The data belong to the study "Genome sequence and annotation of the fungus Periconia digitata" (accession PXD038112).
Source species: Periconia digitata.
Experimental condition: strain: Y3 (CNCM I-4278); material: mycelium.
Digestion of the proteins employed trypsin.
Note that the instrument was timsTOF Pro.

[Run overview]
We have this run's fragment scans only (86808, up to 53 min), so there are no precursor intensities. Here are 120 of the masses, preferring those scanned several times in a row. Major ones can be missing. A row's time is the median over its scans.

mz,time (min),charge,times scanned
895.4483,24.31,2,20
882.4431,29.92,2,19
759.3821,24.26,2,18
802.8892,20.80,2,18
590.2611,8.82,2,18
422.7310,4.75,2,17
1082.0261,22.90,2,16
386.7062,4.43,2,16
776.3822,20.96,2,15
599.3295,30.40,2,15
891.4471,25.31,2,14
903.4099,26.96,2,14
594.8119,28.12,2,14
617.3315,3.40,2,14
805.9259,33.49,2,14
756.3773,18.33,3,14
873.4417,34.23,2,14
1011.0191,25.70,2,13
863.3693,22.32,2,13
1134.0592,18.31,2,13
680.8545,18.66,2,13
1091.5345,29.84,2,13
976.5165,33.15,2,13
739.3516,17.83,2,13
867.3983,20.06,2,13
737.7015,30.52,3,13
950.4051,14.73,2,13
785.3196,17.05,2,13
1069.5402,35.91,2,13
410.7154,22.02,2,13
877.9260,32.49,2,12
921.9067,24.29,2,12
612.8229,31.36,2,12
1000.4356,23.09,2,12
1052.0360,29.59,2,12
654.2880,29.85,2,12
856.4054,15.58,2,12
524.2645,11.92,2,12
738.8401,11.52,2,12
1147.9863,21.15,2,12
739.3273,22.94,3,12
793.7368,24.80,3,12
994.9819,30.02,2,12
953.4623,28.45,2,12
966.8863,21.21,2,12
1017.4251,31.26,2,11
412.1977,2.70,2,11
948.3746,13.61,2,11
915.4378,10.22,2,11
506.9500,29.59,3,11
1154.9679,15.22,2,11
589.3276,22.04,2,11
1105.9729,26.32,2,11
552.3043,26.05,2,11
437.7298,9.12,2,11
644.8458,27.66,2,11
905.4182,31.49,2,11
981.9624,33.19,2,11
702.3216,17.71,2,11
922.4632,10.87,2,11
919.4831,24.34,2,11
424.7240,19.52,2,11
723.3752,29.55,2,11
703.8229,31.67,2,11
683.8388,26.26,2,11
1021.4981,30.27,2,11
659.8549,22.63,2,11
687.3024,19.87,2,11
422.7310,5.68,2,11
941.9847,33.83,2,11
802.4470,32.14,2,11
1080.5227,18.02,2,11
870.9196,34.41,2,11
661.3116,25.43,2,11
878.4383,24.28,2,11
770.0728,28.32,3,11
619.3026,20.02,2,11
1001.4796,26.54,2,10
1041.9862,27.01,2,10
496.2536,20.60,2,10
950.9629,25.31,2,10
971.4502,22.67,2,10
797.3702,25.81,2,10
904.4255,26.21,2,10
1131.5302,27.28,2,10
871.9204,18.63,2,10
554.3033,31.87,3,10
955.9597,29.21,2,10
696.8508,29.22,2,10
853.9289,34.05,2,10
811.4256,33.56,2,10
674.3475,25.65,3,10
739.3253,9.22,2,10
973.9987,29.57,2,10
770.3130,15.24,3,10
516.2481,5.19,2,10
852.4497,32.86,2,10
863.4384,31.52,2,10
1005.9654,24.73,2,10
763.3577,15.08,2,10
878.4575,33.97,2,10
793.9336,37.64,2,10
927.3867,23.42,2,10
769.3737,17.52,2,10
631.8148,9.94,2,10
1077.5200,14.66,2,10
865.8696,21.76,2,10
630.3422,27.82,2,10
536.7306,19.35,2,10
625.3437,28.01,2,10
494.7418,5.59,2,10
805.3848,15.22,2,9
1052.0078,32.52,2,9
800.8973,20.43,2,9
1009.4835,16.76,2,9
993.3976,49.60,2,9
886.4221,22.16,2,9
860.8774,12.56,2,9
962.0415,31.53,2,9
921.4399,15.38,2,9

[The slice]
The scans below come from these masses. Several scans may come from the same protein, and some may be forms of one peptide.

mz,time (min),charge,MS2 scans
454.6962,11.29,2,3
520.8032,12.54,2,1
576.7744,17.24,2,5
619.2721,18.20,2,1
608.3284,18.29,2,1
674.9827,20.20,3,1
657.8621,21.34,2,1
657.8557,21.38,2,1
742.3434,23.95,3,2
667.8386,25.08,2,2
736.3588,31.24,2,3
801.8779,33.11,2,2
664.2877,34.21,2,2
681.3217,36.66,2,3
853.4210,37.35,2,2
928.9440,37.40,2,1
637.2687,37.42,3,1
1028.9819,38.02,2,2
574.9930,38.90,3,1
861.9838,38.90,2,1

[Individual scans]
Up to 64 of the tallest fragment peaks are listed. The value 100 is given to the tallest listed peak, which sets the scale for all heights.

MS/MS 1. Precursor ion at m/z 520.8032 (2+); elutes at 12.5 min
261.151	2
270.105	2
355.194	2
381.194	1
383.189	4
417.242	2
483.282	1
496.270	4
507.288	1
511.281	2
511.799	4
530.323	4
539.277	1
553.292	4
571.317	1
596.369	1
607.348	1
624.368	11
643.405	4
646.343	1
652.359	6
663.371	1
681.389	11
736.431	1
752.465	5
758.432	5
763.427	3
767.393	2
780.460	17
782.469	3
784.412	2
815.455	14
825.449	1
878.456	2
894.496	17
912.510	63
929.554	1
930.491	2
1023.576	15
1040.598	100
Interpreted peaks: y2 261.151, int. PGD 270.105, int. PGDL 383.189, y4 417.242, int. PGDLI 496.270, b5 511.281, parent-H2O++ 511.799, y5 530.323, int. PGDLIG 553.292, a6 596.369, b6-NH3 607.348, b6 624.368, y6 643.405, b7-H2O 663.371, b7 681.389, a8 752.465, y7 758.432, b8-NH3 763.427, b8 780.460, y8 815.455, b9 894.496, y9 912.510, parent 1040.598
Leading candidate: KPGDLIGVNK
Match confidence: very high
Source protein: 26S proteasome regulatory subunit 6A (PDIGIT_LOCUS13482, A0A9W4UT85)

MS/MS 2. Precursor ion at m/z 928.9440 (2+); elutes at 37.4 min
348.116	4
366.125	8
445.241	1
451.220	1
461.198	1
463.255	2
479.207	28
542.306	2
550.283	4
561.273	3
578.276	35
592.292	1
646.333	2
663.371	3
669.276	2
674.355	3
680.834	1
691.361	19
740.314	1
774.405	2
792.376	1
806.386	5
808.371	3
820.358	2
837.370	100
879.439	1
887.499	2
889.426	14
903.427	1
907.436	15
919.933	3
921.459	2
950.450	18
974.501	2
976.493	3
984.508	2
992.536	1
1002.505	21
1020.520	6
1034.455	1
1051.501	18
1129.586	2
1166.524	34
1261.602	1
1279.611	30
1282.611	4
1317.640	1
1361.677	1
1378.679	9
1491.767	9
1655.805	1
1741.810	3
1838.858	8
Interpreted peaks: b3-H2O 348.116, b3 366.125, b4-H2O 461.198, int. SYLV 463.255, b4 479.207, a5 550.283, b5 578.276, a6 663.371, y5 669.276, y12-H2O++ 680.834, b6 691.361, y6 740.314, b7 806.386, y7 837.370, a8 879.439, b8-H2O 889.426, b8 907.436, parent-H2O++ 919.933, y8 950.450, b9-H2O 1002.505, b9 1020.520, y9-NH3 1034.455, y9 1051.501, y10 1166.524, y11-H2O 1261.602, y11 1279.611, b12 1317.640, y12 1378.679, y13 1491.767
Leading candidate: DSYLVLDTLPAEYDSR
Match confidence: very high
Source protein: 26S proteasome regulatory subunit 6A (PDIGIT_LOCUS13482, A0A9W4UT85)

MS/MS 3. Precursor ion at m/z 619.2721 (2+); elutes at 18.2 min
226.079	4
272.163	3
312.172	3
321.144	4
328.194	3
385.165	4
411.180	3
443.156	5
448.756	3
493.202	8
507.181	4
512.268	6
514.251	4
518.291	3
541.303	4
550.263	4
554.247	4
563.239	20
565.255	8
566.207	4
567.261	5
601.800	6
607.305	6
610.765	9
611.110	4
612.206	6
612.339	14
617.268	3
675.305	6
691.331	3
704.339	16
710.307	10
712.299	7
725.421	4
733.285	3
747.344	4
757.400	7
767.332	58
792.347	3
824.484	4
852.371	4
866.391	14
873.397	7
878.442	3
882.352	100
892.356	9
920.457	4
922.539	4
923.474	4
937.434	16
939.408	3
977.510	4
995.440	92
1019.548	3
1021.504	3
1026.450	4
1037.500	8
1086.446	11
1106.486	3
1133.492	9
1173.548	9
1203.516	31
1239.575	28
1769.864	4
Interpreted peaks: b2-NH3 226.079, a3 328.194, y5 563.239, parent-NH3++ 610.765, b6 675.305, y6 710.307, y7 767.332, y8 882.352, y9 995.440
Leading candidate: NQLDGFASDDR
Match confidence: very high
Source protein: 26S proteasome regulatory subunit 6A (PDIGIT_LOCUS13482, A0A9W4UT85)

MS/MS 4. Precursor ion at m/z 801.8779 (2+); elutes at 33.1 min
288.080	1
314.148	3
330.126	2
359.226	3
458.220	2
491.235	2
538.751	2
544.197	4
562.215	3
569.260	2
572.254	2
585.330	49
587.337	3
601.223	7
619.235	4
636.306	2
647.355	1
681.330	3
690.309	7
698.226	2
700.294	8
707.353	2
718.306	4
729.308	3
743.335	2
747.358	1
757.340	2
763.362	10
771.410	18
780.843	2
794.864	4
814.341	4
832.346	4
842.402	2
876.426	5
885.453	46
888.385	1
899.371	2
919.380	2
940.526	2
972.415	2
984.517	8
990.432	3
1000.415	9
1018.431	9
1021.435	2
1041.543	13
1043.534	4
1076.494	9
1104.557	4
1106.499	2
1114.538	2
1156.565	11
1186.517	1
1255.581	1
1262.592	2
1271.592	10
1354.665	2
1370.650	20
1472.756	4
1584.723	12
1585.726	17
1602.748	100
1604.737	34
Interpreted peaks: int. DDG 288.080, b3-H2O 314.148, int. VDD 330.126, b5-H2O 544.197, b5 562.215, y5 585.330, b6-H2O 601.223, b6 619.235, y11++ 636.306, a7 690.309, b7-H2O 700.294, b7 718.306, y6 771.410, b8-H2O 814.341, b8 832.346, y7 885.453, y8 984.517, a9 990.432, b9-H2O 1000.415, b9 1018.431, y9 1041.543, y10 1156.565, y11 1271.592, y12 1370.650, parent 1602.748
Leading candidate: MTVDDGVNWPELAR
Match confidence: very high
Source protein: 26S proteasome regulatory subunit 6A (PDIGIT_LOCUS13482, A0A9W4UT85)

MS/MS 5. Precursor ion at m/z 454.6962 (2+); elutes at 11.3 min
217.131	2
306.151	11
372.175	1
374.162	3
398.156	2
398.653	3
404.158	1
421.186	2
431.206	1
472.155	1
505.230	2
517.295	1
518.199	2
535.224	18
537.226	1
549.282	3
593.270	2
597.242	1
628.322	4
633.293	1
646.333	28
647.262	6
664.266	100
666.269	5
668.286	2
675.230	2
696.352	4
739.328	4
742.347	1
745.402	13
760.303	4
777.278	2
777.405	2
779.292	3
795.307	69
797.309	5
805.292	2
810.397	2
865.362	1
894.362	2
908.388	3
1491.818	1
Interpreted peaks: y6++ 398.156, y3-NH3 404.158, y3 421.186, y4-NH3 518.199, y4 535.224, y5 664.266, y6 795.307, parent 908.388
Leading candidate: LMENDMR
Match confidence: high
Source protein: 26S proteasome regulatory subunit 6A (PDIGIT_LOCUS13482, A0A9W4UT85)

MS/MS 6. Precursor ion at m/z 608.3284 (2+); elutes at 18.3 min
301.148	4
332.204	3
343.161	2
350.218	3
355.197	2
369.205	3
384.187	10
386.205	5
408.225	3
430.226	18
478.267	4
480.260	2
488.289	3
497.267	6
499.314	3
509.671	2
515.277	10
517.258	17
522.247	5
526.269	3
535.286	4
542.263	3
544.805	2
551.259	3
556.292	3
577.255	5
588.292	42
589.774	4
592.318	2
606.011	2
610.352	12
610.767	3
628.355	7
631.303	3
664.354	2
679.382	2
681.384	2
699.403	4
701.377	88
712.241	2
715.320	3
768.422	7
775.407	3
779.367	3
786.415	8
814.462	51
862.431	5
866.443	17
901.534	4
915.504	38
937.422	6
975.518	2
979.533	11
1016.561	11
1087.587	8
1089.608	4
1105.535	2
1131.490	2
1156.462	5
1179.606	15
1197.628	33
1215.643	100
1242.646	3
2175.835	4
Interpreted peaks: b4 301.148, b5-H2O 384.187, y4 430.226, b6-H2O 497.267, b6 515.277, y5 517.258, y11-H2O++ 535.286, y6 588.292, b7-H2O 610.352, b7 628.355, b8-H2O 681.384, b8 699.403, y7 701.377, b9-H2O 768.422, b9 786.415, y8 814.462, y9 915.504, y10 1016.561, y11 1087.587, parent 1215.643
Leading candidate: GAATTLIASPEGK
Match confidence: very high
Source protein: N-acetyltransferase domain-containing protein (PDIGIT_LOCUS4919, A0A9W4UBH5)

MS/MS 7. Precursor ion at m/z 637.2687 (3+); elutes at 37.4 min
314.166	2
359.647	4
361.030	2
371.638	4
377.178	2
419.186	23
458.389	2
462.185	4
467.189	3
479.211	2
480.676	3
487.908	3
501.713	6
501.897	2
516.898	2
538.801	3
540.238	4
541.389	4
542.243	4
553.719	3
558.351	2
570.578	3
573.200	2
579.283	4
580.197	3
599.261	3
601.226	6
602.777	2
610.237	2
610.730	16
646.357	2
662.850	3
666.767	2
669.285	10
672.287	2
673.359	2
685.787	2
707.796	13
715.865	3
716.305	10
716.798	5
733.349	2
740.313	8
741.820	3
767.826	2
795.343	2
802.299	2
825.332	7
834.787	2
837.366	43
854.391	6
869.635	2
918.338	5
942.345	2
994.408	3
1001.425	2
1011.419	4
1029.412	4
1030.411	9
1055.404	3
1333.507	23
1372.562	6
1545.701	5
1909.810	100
Compared with scan 2, the neutral mass is about 52.91 Da heavier. The peaks in common include scan 2's b4, y5, y6 and y7.
Interpreted peaks: y3 377.178, y7++ 419.186, b4 479.211, y4 540.238, y10-H2O++ 601.226, y10++ 610.237, y11++ 666.767, y5 669.285, b6-H2O 673.359, y12-NH3++ 707.796, y12++ 716.305, y6 740.313, y7 837.366, y14++ 854.391, b8-H2O 942.345, parent 1909.810
Leading candidate: DSYLVLDTLPAEYDSR, carrying an iron(III) ion in place of three protons (+52.911 Da) at an undetermined site
Match confidence: high
Source protein: 26S proteasome regulatory subunit 6A (PDIGIT_LOCUS13482, A0A9W4UT85)

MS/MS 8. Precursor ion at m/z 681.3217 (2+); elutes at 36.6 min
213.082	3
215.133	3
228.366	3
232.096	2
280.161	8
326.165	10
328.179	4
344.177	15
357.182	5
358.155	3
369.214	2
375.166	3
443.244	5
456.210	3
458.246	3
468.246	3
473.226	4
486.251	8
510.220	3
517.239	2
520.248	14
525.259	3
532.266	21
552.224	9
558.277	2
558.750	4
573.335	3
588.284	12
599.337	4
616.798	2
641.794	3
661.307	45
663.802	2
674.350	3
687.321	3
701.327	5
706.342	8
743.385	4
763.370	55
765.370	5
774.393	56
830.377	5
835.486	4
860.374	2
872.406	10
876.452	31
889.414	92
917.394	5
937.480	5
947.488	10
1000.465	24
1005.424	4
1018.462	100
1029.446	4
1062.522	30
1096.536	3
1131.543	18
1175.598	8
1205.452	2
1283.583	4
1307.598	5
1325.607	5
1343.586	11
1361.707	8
Interpreted peaks: b2-H2O 213.082, b3-H2O 326.165, b3 344.177, int. LED 358.155, b4 473.226, y4 532.266, y10++ 616.798, y5 661.307, b6 701.327, y6 774.393, b7 830.377, y7-NH3 872.406, y7 889.414, y8-H2O 1000.465, y8 1018.462, y9 1131.543
Leading candidate: (+42.01)-STLEDLEDIER
Match confidence: very high
Source protein: 26S proteasome regulatory subunit 6A (PDIGIT_LOCUS13482, A0A9W4UT85)

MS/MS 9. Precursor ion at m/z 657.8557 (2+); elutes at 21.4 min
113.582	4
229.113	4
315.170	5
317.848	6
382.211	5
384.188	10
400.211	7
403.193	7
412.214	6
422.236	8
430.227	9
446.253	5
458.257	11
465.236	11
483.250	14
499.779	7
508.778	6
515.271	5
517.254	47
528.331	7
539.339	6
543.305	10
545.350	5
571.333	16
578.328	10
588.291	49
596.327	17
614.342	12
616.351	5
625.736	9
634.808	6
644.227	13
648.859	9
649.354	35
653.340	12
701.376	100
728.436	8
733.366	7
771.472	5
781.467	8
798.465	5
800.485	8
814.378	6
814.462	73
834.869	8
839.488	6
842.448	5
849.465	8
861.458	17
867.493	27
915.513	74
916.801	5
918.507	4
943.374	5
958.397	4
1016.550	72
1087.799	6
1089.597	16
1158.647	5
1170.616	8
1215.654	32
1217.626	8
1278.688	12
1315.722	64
Compared with scan 6, this peptide measures about 99.05 Da heavier. Shared peaks include that scan's y4, y5, y6, y7, y8, y9 and y10. Shifted by that mass: that scan's b4 to 400.211 (b5 here), b6 to 614.342 (b7 here), b8 to 798.465 (b9 here).
Interpreted peaks: y3-H2O 315.170, b5-H2O 382.211, b5 400.211, y4-H2O 412.214, y4 430.227, y9++ 458.257, b6-H2O 483.250, y10-H2O++ 499.779, y10++ 508.778, y5 517.254, y6 588.291, b7-H2O 596.327, b7 614.342, parent-H2O++ 648.859, parent-NH3++ 649.354, y7 701.376, b9 798.465, y8 814.462, b10-H2O 867.493, y9 915.513, y10 1016.550, y12 1158.647, y13 1215.654
Leading candidate: VGAATTLIASPEGK
Match confidence: very high
Source protein: N-acetyltransferase domain-containing protein (PDIGIT_LOCUS4919, A0A9W4UBH5)

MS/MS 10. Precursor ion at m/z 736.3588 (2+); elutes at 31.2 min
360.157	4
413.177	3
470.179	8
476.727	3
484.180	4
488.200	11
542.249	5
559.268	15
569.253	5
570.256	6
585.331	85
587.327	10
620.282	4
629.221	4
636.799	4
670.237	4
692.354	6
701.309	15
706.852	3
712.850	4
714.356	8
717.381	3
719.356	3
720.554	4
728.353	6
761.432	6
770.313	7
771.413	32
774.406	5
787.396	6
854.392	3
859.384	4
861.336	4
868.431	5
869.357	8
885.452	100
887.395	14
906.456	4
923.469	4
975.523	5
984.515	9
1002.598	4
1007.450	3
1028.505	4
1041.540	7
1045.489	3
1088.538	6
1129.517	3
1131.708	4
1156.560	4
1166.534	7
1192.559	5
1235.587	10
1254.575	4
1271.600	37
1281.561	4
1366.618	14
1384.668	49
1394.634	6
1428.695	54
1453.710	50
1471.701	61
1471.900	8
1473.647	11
Against scan 4, this peptide measures about 131.04 Da lighter. Recurring here: scan 4's y5, y6, y7, y8, y9, y10 and y11. Moved by the same mass: that scan's b6 to 488.200 (b5 here), b8 to 701.309 (b7 here), b9 to 887.395 (b8 here).
Interpreted peaks: int. WPE 413.177, b5-H2O 470.179, b5 488.200, b6-H2O 569.253, y5 585.331, b7 701.309, y6 771.413, y7-NH3 868.431, y7 885.452, b8 887.395, y8 984.515, y9 1041.540, y10 1156.560, y11-NH3 1254.575, y11 1271.600
Leading candidate: TVDDGVNWPELAR
Match confidence: very high
Source protein: 26S proteasome regulatory subunit 6A (PDIGIT_LOCUS13482, A0A9W4UT85)

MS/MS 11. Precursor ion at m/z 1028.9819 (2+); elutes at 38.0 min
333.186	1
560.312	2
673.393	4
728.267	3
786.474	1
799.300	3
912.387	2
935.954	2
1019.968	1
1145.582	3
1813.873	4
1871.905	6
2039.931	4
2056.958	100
Interpreted peaks: y3 333.186, y5 560.312, y6 673.393, b7 728.267, y7 786.474, b8 799.300, b9 912.387, y17++ 935.954, parent-H2O++ 1019.968, y10 1145.582, y16 1813.873, parent 2056.958
Leading candidate: DAGPEEEALDDEILNLGTR
Match confidence: very high
Source protein: 26S proteasome regulatory subunit 6A (PDIGIT_LOCUS13482, A0A9W4UT85)

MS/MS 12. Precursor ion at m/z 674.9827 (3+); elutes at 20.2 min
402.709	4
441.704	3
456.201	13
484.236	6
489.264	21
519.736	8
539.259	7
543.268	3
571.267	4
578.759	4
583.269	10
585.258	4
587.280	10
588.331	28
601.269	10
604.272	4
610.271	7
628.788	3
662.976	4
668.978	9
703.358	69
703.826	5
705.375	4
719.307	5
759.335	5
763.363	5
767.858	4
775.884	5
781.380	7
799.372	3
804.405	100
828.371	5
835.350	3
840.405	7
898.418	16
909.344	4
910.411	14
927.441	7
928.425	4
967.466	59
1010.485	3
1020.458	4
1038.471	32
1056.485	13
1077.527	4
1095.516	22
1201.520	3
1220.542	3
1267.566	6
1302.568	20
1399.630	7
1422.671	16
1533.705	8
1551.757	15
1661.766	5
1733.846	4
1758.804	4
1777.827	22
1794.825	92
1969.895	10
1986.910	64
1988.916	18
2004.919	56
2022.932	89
Interpreted peaks: y8++ 402.709, b8-NH3++ 456.201, y9++ 484.236, y5 489.264, b9-H2O++ 519.736, y10-H2O++ 539.259, b5-H2O 583.269, y6 588.331, b10-H2O++ 601.269, y11-NH3++ 604.272, b10++ 610.271, parent-H2O+++ 668.978, y7 703.358, b13-NH3++ 759.335, b13++ 767.858, y14++ 775.884, b7-H2O 781.380, b7 799.372, y8 804.405, y15++ 840.405, b8-H2O 910.411, b8 928.425, y9 967.466, b9-H2O 1038.471, b9 1056.485, y10-H2O 1077.527, y10 1095.516, b10-H2O 1201.520, b11-H2O 1302.568, y13 1422.671, y15-H2O 1661.766, y16-NH3 1777.827, y16 1794.825, parent 2022.932
Leading candidate: EVDEKPTEQYTDVGGLDK
Match confidence: very high
Source protein: 26S proteasome regulatory subunit 6A (PDIGIT_LOCUS13482, A0A9W4UT85)

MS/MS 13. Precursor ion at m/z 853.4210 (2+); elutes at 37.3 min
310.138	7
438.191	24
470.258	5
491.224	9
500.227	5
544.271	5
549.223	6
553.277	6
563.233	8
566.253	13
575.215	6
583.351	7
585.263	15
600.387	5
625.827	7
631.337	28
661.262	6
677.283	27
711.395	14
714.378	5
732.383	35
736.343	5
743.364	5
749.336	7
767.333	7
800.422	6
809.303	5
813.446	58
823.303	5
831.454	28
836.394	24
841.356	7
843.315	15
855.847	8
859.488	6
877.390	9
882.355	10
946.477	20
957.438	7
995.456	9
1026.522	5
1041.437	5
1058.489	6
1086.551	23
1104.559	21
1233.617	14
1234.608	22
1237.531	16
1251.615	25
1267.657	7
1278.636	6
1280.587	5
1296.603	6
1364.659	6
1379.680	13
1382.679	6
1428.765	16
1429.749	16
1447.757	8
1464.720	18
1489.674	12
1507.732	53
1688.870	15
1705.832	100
Compared with scan 3, the neutral mass is about 468.30 Da heavier. Recurring here: scan 3's y5, y7, y8 and y9.
Interpreted peaks: y5 563.233, b5 583.351, b6 711.395, y7-H2O 749.336, y7 767.333, y8 882.355, y9 995.456, y11 1237.531, parent 1705.832
Leading candidate: LELLNQLDGFASDDR
Match confidence: moderate
Source protein: 26S proteasome regulatory subunit 6A (PDIGIT_LOCUS13482, A0A9W4UT85), if the peptide is right

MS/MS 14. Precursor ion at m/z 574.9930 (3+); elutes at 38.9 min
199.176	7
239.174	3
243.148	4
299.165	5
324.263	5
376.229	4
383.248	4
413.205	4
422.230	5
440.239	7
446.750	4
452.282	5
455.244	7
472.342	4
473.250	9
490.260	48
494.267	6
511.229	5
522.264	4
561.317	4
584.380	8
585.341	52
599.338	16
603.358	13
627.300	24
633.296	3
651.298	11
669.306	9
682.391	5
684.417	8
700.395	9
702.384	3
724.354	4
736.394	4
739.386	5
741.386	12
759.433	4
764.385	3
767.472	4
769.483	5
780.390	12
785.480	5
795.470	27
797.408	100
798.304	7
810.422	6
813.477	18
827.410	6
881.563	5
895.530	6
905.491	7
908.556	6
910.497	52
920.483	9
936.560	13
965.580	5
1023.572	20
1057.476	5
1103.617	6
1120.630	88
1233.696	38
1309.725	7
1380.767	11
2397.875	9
Interpreted peaks: y3 413.205, y8-H2O++ 446.750, b4 490.260, b5-H2O 585.341, b5 603.358, y5 627.300, b6-H2O 682.391, b6 700.395, y7-NH3 780.390, a7 785.480, b7-H2O 795.470, y7 797.408, b7 813.477, b8-H2O 908.556, y8 910.497, b9-H2O 965.580, y9 1023.572, y10-NH3 1103.617, y10 1120.630, y11 1233.696, y12 1380.767
Leading candidate: QTIFLPLIGLVDHEK
Match confidence: very high
Source protein: 26S proteasome regulatory subunit 6A (PDIGIT_LOCUS13482, A0A9W4UT85)

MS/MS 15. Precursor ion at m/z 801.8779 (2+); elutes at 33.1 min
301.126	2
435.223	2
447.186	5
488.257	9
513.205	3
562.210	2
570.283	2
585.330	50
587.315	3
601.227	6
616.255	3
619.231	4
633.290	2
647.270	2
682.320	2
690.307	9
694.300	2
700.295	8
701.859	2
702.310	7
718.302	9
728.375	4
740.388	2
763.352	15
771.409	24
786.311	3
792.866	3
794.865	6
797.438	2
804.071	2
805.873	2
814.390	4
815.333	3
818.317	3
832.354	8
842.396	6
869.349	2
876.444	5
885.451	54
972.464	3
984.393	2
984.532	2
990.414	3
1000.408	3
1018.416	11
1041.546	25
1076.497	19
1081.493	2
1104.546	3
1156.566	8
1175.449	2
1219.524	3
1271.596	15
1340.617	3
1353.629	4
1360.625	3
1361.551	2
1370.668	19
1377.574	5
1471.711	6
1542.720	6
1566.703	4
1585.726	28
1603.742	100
Same precursor as scan 4 and at about the same time. Shared peaks include scan 4's y5, y6, y7, y8, y9, y10, y11 and y12.
Interpreted peaks: int. NW 301.126, b4 447.186, b5 562.210, y10-NH3++ 570.283, y5 585.330, b6-H2O 601.227, b6 619.231, a7 690.307, b7-H2O 700.295, b7 718.302, y6 771.409, parent-H2O++ 792.866, b8-NH3 815.333, b8 832.354, y7 885.451, y8 984.532, b9-H2O 1000.408, b9 1018.416, y9 1041.546, y10 1156.566, y11 1271.596, y12-NH3 1353.629, y12 1370.668, y13 1471.711
Leading candidate: MTVDDGVNWPELAR
Match confidence: very high
Source protein: 26S proteasome regulatory subunit 6A (PDIGIT_LOCUS13482, A0A9W4UT85)

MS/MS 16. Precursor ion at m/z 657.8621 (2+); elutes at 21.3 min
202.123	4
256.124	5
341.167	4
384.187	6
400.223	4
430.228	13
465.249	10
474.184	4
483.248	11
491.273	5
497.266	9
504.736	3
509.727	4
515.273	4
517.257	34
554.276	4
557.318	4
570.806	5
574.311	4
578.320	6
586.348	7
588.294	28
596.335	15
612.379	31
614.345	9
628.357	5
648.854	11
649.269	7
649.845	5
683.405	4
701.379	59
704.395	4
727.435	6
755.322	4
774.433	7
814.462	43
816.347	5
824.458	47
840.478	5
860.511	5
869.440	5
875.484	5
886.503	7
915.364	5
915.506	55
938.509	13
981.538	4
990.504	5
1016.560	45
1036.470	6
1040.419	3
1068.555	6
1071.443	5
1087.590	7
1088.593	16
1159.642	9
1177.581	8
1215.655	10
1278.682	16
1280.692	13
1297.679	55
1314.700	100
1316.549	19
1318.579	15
Same precursor as scan 9 and at about the same time. Shared peaks include that scan's y4, y5, y6, y7, y8, y9, y10 and y13.
Interpreted peaks: b5 400.223, y4 430.228, b6-H2O 483.248, y5 517.257, y12-H2O++ 570.806, a7 586.348, y6 588.294, b7-H2O 596.335, b7 614.345, parent-H2O++ 648.854, y7 701.379, b8 727.435, y8 814.462, y9 915.506, y10 1016.560, y11 1087.590, y13 1215.655
Leading candidate: VGAATTLIASPEGK
Match confidence: very high
Source protein: N-acetyltransferase domain-containing protein (PDIGIT_LOCUS4919, A0A9W4UBH5)

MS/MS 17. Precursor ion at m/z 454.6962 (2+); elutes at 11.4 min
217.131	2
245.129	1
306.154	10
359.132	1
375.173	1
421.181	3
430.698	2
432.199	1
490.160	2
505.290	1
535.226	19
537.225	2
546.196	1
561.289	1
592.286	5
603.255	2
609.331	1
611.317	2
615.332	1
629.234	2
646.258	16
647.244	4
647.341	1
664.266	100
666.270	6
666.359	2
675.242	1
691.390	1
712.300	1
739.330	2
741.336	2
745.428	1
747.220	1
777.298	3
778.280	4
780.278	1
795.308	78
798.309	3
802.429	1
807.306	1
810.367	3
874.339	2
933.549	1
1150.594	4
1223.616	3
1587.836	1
Same precursor as scan 5 and at about the same time. Shared peaks include that scan's y3, y4, y5 and y6.
Interpreted peaks: a2 217.131, b2 245.129, y2 306.154, y3 421.181, y4 535.226, y5-H2O 646.258, y5-NH3 647.244, y5 664.266, y6-H2O 777.298, y6-NH3 778.280, y6 795.308
Leading candidate: LMENDMR
Match confidence: very high
Source protein: 26S proteasome regulatory subunit 6A (PDIGIT_LOCUS13482, A0A9W4UT85)

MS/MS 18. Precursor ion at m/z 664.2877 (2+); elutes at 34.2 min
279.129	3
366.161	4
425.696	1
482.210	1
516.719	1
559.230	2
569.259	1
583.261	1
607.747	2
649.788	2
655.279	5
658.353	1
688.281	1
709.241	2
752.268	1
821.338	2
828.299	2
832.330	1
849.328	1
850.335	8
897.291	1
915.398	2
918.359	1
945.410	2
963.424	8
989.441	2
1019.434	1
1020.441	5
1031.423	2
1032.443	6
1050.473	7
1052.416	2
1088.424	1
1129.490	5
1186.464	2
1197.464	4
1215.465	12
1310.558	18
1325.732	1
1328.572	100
Interpreted peaks: none made
Leading candidate: unidentified

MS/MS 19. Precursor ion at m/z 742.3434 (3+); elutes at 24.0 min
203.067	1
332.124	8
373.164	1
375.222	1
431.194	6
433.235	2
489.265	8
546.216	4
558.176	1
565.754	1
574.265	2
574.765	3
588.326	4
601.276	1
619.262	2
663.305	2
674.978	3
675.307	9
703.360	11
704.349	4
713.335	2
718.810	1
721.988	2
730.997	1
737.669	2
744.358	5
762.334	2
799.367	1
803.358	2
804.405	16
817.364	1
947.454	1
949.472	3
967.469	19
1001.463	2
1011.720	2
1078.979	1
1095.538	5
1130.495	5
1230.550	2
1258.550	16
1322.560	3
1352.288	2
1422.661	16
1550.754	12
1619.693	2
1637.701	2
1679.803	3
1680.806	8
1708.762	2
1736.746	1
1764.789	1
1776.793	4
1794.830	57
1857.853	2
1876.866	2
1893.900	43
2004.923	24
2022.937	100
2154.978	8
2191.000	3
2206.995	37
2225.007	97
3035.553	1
Against scan 12, this peptide measures about 202.08 Da heavier. Recurring here: that scan's y5, y6, y7, y8, y9, y10, y13 and y16. Shifted by that mass: that scan's b7 to 1001.463 (b9 here), b8 to 1130.495 (b10 here), b9 to 1258.550 (b11 here).
Interpreted peaks: b3 332.124, y3 375.222, b4 431.194, y5 489.265, b5 546.216, b10++ 565.754, y6 588.326, y12++ 663.305, y7 703.360, b7 803.358, y8 804.405, y17++ 947.454, y9-H2O 949.472, y9 967.469, b9 1001.463, y10 1095.538, b10 1130.495, b11 1258.550, y13 1422.661, y14 1550.754, b14-H2O 1619.693, b14 1637.701, y15 1679.803, a15 1708.762, b15 1736.746, y16 1794.830, y17-NH3 1876.866, y17 1893.900, y18-H2O 2004.923, y18 2022.937, parent 2225.007
Leading candidate: AMEVDEKPTEQYTDVGGLDK
Match confidence: very high
Source protein: 26S proteasome regulatory subunit 6A (PDIGIT_LOCUS13482, A0A9W4UT85)

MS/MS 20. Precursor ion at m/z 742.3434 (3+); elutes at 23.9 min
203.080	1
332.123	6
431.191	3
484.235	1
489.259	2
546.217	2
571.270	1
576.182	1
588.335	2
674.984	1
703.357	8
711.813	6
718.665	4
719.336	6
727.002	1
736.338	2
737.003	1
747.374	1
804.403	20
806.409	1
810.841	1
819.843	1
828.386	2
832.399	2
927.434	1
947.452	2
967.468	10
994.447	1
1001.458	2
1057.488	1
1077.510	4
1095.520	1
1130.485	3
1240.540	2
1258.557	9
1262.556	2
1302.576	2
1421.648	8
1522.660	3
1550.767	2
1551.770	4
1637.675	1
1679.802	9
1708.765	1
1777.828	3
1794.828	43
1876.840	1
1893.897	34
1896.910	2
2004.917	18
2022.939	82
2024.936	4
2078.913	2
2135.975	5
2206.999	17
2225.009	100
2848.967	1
Same precursor as scan 19 and at about the same time. The peaks in common include scan 19's y9, y10, y14, y15, y16, y17, y17++ and y18.
Interpreted peaks: b2 203.080, b3 332.123, b4 431.191, y9++ 484.235, y5 489.259, b5 546.217, y6 588.335, y18+++ 674.984, y7 703.357, y19+++ 718.665, parent-H2O+++ 736.338, y8 804.403, b14-NH3++ 810.841, y17++ 947.452, y9 967.468, b9 1001.458, y19++ 1077.510, y10 1095.520, b10 1130.485, b11-H2O 1240.540, b11 1258.557, b12 1421.648, b13 1522.660, y14 1550.767, y14 iso1 1551.770, b14 1637.675, y15 1679.802, y16-NH3 1777.828, y16 1794.828, y17-NH3 1876.840, y17 1893.897, y18-H2O 2004.917, y18 2022.939, b19 2078.913, y19-H2O 2135.975, parent 2225.009
Leading candidate: AMEVDEKPTEQYTDVGGLDK
Match confidence: very high
Source protein: 26S proteasome regulatory subunit 6A (PDIGIT_LOCUS13482, A0A9W4UT85)

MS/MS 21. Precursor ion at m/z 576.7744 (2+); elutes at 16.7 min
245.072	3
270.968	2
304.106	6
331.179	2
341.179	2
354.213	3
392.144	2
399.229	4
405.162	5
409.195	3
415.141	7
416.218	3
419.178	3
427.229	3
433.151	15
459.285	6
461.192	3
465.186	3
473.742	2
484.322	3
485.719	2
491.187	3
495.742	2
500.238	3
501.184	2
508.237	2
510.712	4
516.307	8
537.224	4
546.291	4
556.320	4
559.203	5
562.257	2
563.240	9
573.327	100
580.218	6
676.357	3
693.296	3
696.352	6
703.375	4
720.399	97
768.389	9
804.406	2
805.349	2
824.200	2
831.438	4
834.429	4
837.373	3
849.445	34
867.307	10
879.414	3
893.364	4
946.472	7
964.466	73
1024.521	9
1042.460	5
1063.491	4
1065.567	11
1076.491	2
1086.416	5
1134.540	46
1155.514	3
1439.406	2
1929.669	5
Interpreted peaks: int. DE 245.072, b3 304.106, b4-H2O 415.141, y8-H2O++ 416.218, b4 433.151, y4 459.285, y9-H2O++ 473.742, y5 516.307, y6 573.327, b5 580.218, y7-NH3 703.375, y7 720.399, y8-H2O 831.438, y8 849.445, b9 893.364, y9-H2O 946.472, y9 964.466
Leading candidate: STDEFGGAQLK
Match confidence: very high
Source protein: 26S proteasome regulatory subunit 6A (PDIGIT_LOCUS13482, A0A9W4UT85)

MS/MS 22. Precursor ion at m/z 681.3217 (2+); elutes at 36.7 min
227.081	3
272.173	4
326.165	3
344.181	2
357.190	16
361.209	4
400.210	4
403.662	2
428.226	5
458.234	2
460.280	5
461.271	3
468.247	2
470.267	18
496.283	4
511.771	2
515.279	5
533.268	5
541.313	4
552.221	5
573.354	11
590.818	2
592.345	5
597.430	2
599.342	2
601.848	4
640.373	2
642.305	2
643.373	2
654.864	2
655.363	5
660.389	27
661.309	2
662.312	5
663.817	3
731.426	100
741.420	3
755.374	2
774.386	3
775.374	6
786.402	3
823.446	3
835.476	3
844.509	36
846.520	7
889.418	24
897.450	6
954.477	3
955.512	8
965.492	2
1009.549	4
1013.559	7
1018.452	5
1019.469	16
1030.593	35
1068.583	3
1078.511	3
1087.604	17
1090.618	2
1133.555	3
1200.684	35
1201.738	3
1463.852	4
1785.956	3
The same precursor as scan 8 and at about the same time. Recurring here: scan 8's b3, y5, y6, y7 and y8.
Interpreted peaks: b3-H2O 326.165, b3 344.181, y3-NH3 400.210, y5 661.309, y6 774.386, y7 889.418, y8 1018.452
Leading candidate: (+42.01)-STLEDLEDIER
Match confidence: high
Source protein: 26S proteasome regulatory subunit 6A (PDIGIT_LOCUS13482, A0A9W4UT85)

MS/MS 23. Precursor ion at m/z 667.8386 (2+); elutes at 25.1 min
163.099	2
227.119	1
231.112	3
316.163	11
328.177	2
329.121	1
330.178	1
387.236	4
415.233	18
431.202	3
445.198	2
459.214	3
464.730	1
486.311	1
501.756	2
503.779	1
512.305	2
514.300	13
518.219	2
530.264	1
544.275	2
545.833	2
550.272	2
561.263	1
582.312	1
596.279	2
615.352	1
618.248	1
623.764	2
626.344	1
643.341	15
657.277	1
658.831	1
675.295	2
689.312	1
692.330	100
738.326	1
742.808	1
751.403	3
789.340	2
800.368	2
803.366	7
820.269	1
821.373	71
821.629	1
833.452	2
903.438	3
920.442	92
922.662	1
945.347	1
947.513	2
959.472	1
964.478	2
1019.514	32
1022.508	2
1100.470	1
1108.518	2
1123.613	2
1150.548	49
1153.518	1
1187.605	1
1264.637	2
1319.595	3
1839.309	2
Interpreted peaks: int. MV 231.112, b3 316.163, a4 387.236, b4 415.233, b5 514.300, int. PEYQ 518.219, a6 615.352, b6 643.341, parent-H2O++ 658.831, y5-NH3 675.295, y5 692.330, y6-H2O 803.366, y6 821.373, y7 920.442, y8 1019.514, y9 1150.548
Leading candidate: AIMVVEPEYQR
Match confidence: very high
Source protein: N-acetyltransferase domain-containing protein (PDIGIT_LOCUS4919, A0A9W4UBH5)

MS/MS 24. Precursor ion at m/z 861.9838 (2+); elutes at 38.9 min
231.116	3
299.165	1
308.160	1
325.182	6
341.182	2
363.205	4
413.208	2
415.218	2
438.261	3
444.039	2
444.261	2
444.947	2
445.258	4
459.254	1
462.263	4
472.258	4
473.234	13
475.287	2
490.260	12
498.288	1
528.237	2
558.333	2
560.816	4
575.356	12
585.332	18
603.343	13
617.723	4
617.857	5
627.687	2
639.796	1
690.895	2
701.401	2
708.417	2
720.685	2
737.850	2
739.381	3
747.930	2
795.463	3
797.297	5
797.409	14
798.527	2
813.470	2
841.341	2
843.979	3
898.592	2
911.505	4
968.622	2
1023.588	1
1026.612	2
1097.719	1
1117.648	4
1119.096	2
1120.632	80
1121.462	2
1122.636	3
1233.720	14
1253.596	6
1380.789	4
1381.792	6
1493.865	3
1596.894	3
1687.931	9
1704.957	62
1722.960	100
The same neutral mass as scan 14, at another charge and at about the same time. Shared peaks include that scan's b5, b7, y3, y7, y9, y10, y11 and y12.
Interpreted peaks: b3-H2O 325.182, y3 413.208, b4-H2O 472.258, b4-NH3 473.234, int. TIFL 475.287, b4 490.260, y4 528.237, y10++ 560.816, b5-H2O 585.332, b5 603.343, y12++ 690.895, b7-H2O 795.463, y7 797.409, b7 813.470, y9 1023.588, y10 1120.632, y11 1233.720, y12 1380.789, y12 iso1 1381.792, y13 1493.865, parent 1722.960
Leading candidate: QTIFLPLIGLVDHEK
Match confidence: very high
Source protein: 26S proteasome regulatory subunit 6A (PDIGIT_LOCUS13482, A0A9W4UT85)

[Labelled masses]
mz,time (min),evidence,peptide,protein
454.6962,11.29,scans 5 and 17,LMENDMR,26S proteasome regulatory subunit 6A (A0A9W4UT85)
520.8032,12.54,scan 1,KPGDLIGVNK,26S proteasome regulatory subunit 6A (A0A9W4UT85)
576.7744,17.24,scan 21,STDEFGGAQLK,26S proteasome regulatory subunit 6A (A0A9W4UT85)
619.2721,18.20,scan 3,NQLDGFASDDR,26S proteasome regulatory subunit 6A (A0A9W4UT85)
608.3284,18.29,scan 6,GAATTLIASPEGK,N-acetyltransferase domain-containing protein (A0A9W4UBH5)
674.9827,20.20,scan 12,EVDEKPTEQYTDVGGLDK,26S proteasome regulatory subunit 6A (A0A9W4UT85)
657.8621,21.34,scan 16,VGAATTLIASPEGK,N-acetyltransferase domain-containing protein (A0A9W4UBH5)
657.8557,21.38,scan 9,VGAATTLIASPEGK,N-acetyltransferase domain-containing protein (A0A9W4UBH5)
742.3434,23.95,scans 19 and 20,AMEVDEKPTEQYTDVGGLDK,26S proteasome regulatory subunit 6A (A0A9W4UT85)
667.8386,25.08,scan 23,AIMVVEPEYQR,N-acetyltransferase domain-containing protein (A0A9W4UBH5)
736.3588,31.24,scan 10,TVDDGVNWPELAR,26S proteasome regulatory subunit 6A (A0A9W4UT85)
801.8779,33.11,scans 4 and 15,MTVDDGVNWPELAR,26S proteasome regulatory subunit 6A (A0A9W4UT85)
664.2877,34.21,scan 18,unknown,-
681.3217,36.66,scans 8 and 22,(+42.01)-STLEDLEDIER,26S proteasome regulatory subunit 6A (A0A9W4UT85)
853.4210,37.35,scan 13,LELLNQLDGFASDDR (uncertain),"26S proteasome regulatory subunit 6A (A0A9W4UT85), if the peptide is right"
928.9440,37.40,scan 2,DSYLVLDTLPAEYDSR,26S proteasome regulatory subunit 6A (A0A9W4UT85)
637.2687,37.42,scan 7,DSYLVLDTLPAEYDSR with an iron(III) ion in place of three protons (+52.911 Da); the site is not settled,26S proteasome regulatory subunit 6A (A0A9W4UT85)
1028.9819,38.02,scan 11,DAGPEEEALDDEILNLGTR,26S proteasome regulatory subunit 6A (A0A9W4UT85)
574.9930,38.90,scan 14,QTIFLPLIGLVDHEK,26S proteasome regulatory subunit 6A (A0A9W4UT85)
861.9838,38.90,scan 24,QTIFLPLIGLVDHEK,26S proteasome regulatory subunit 6A (A0A9W4UT85)

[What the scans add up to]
- Scans 1, 2, 3, 4, 5, 7, 8, 10, 11, 12, 14, 15, 17, 19, 20, 21, 22 and 24: 12 peptides of 26S proteasome regulatory subunit 6A (PDIGIT_LOCUS13482, A0A9W4UT85). These scans cover residues 2-12, 33-51, 59-65, 143-157, 159-184, 187-206, 328-338 and 386-410 of its 452 residues. Scan 13 may belong here too.
- Scans 6, 9, 16 and 23: 3 peptides of N-acetyltransferase domain-containing protein (PDIGIT_LOCUS4919, A0A9W4UBH5). These scans cover residues 135-145 and 163-176 of its 215 residues.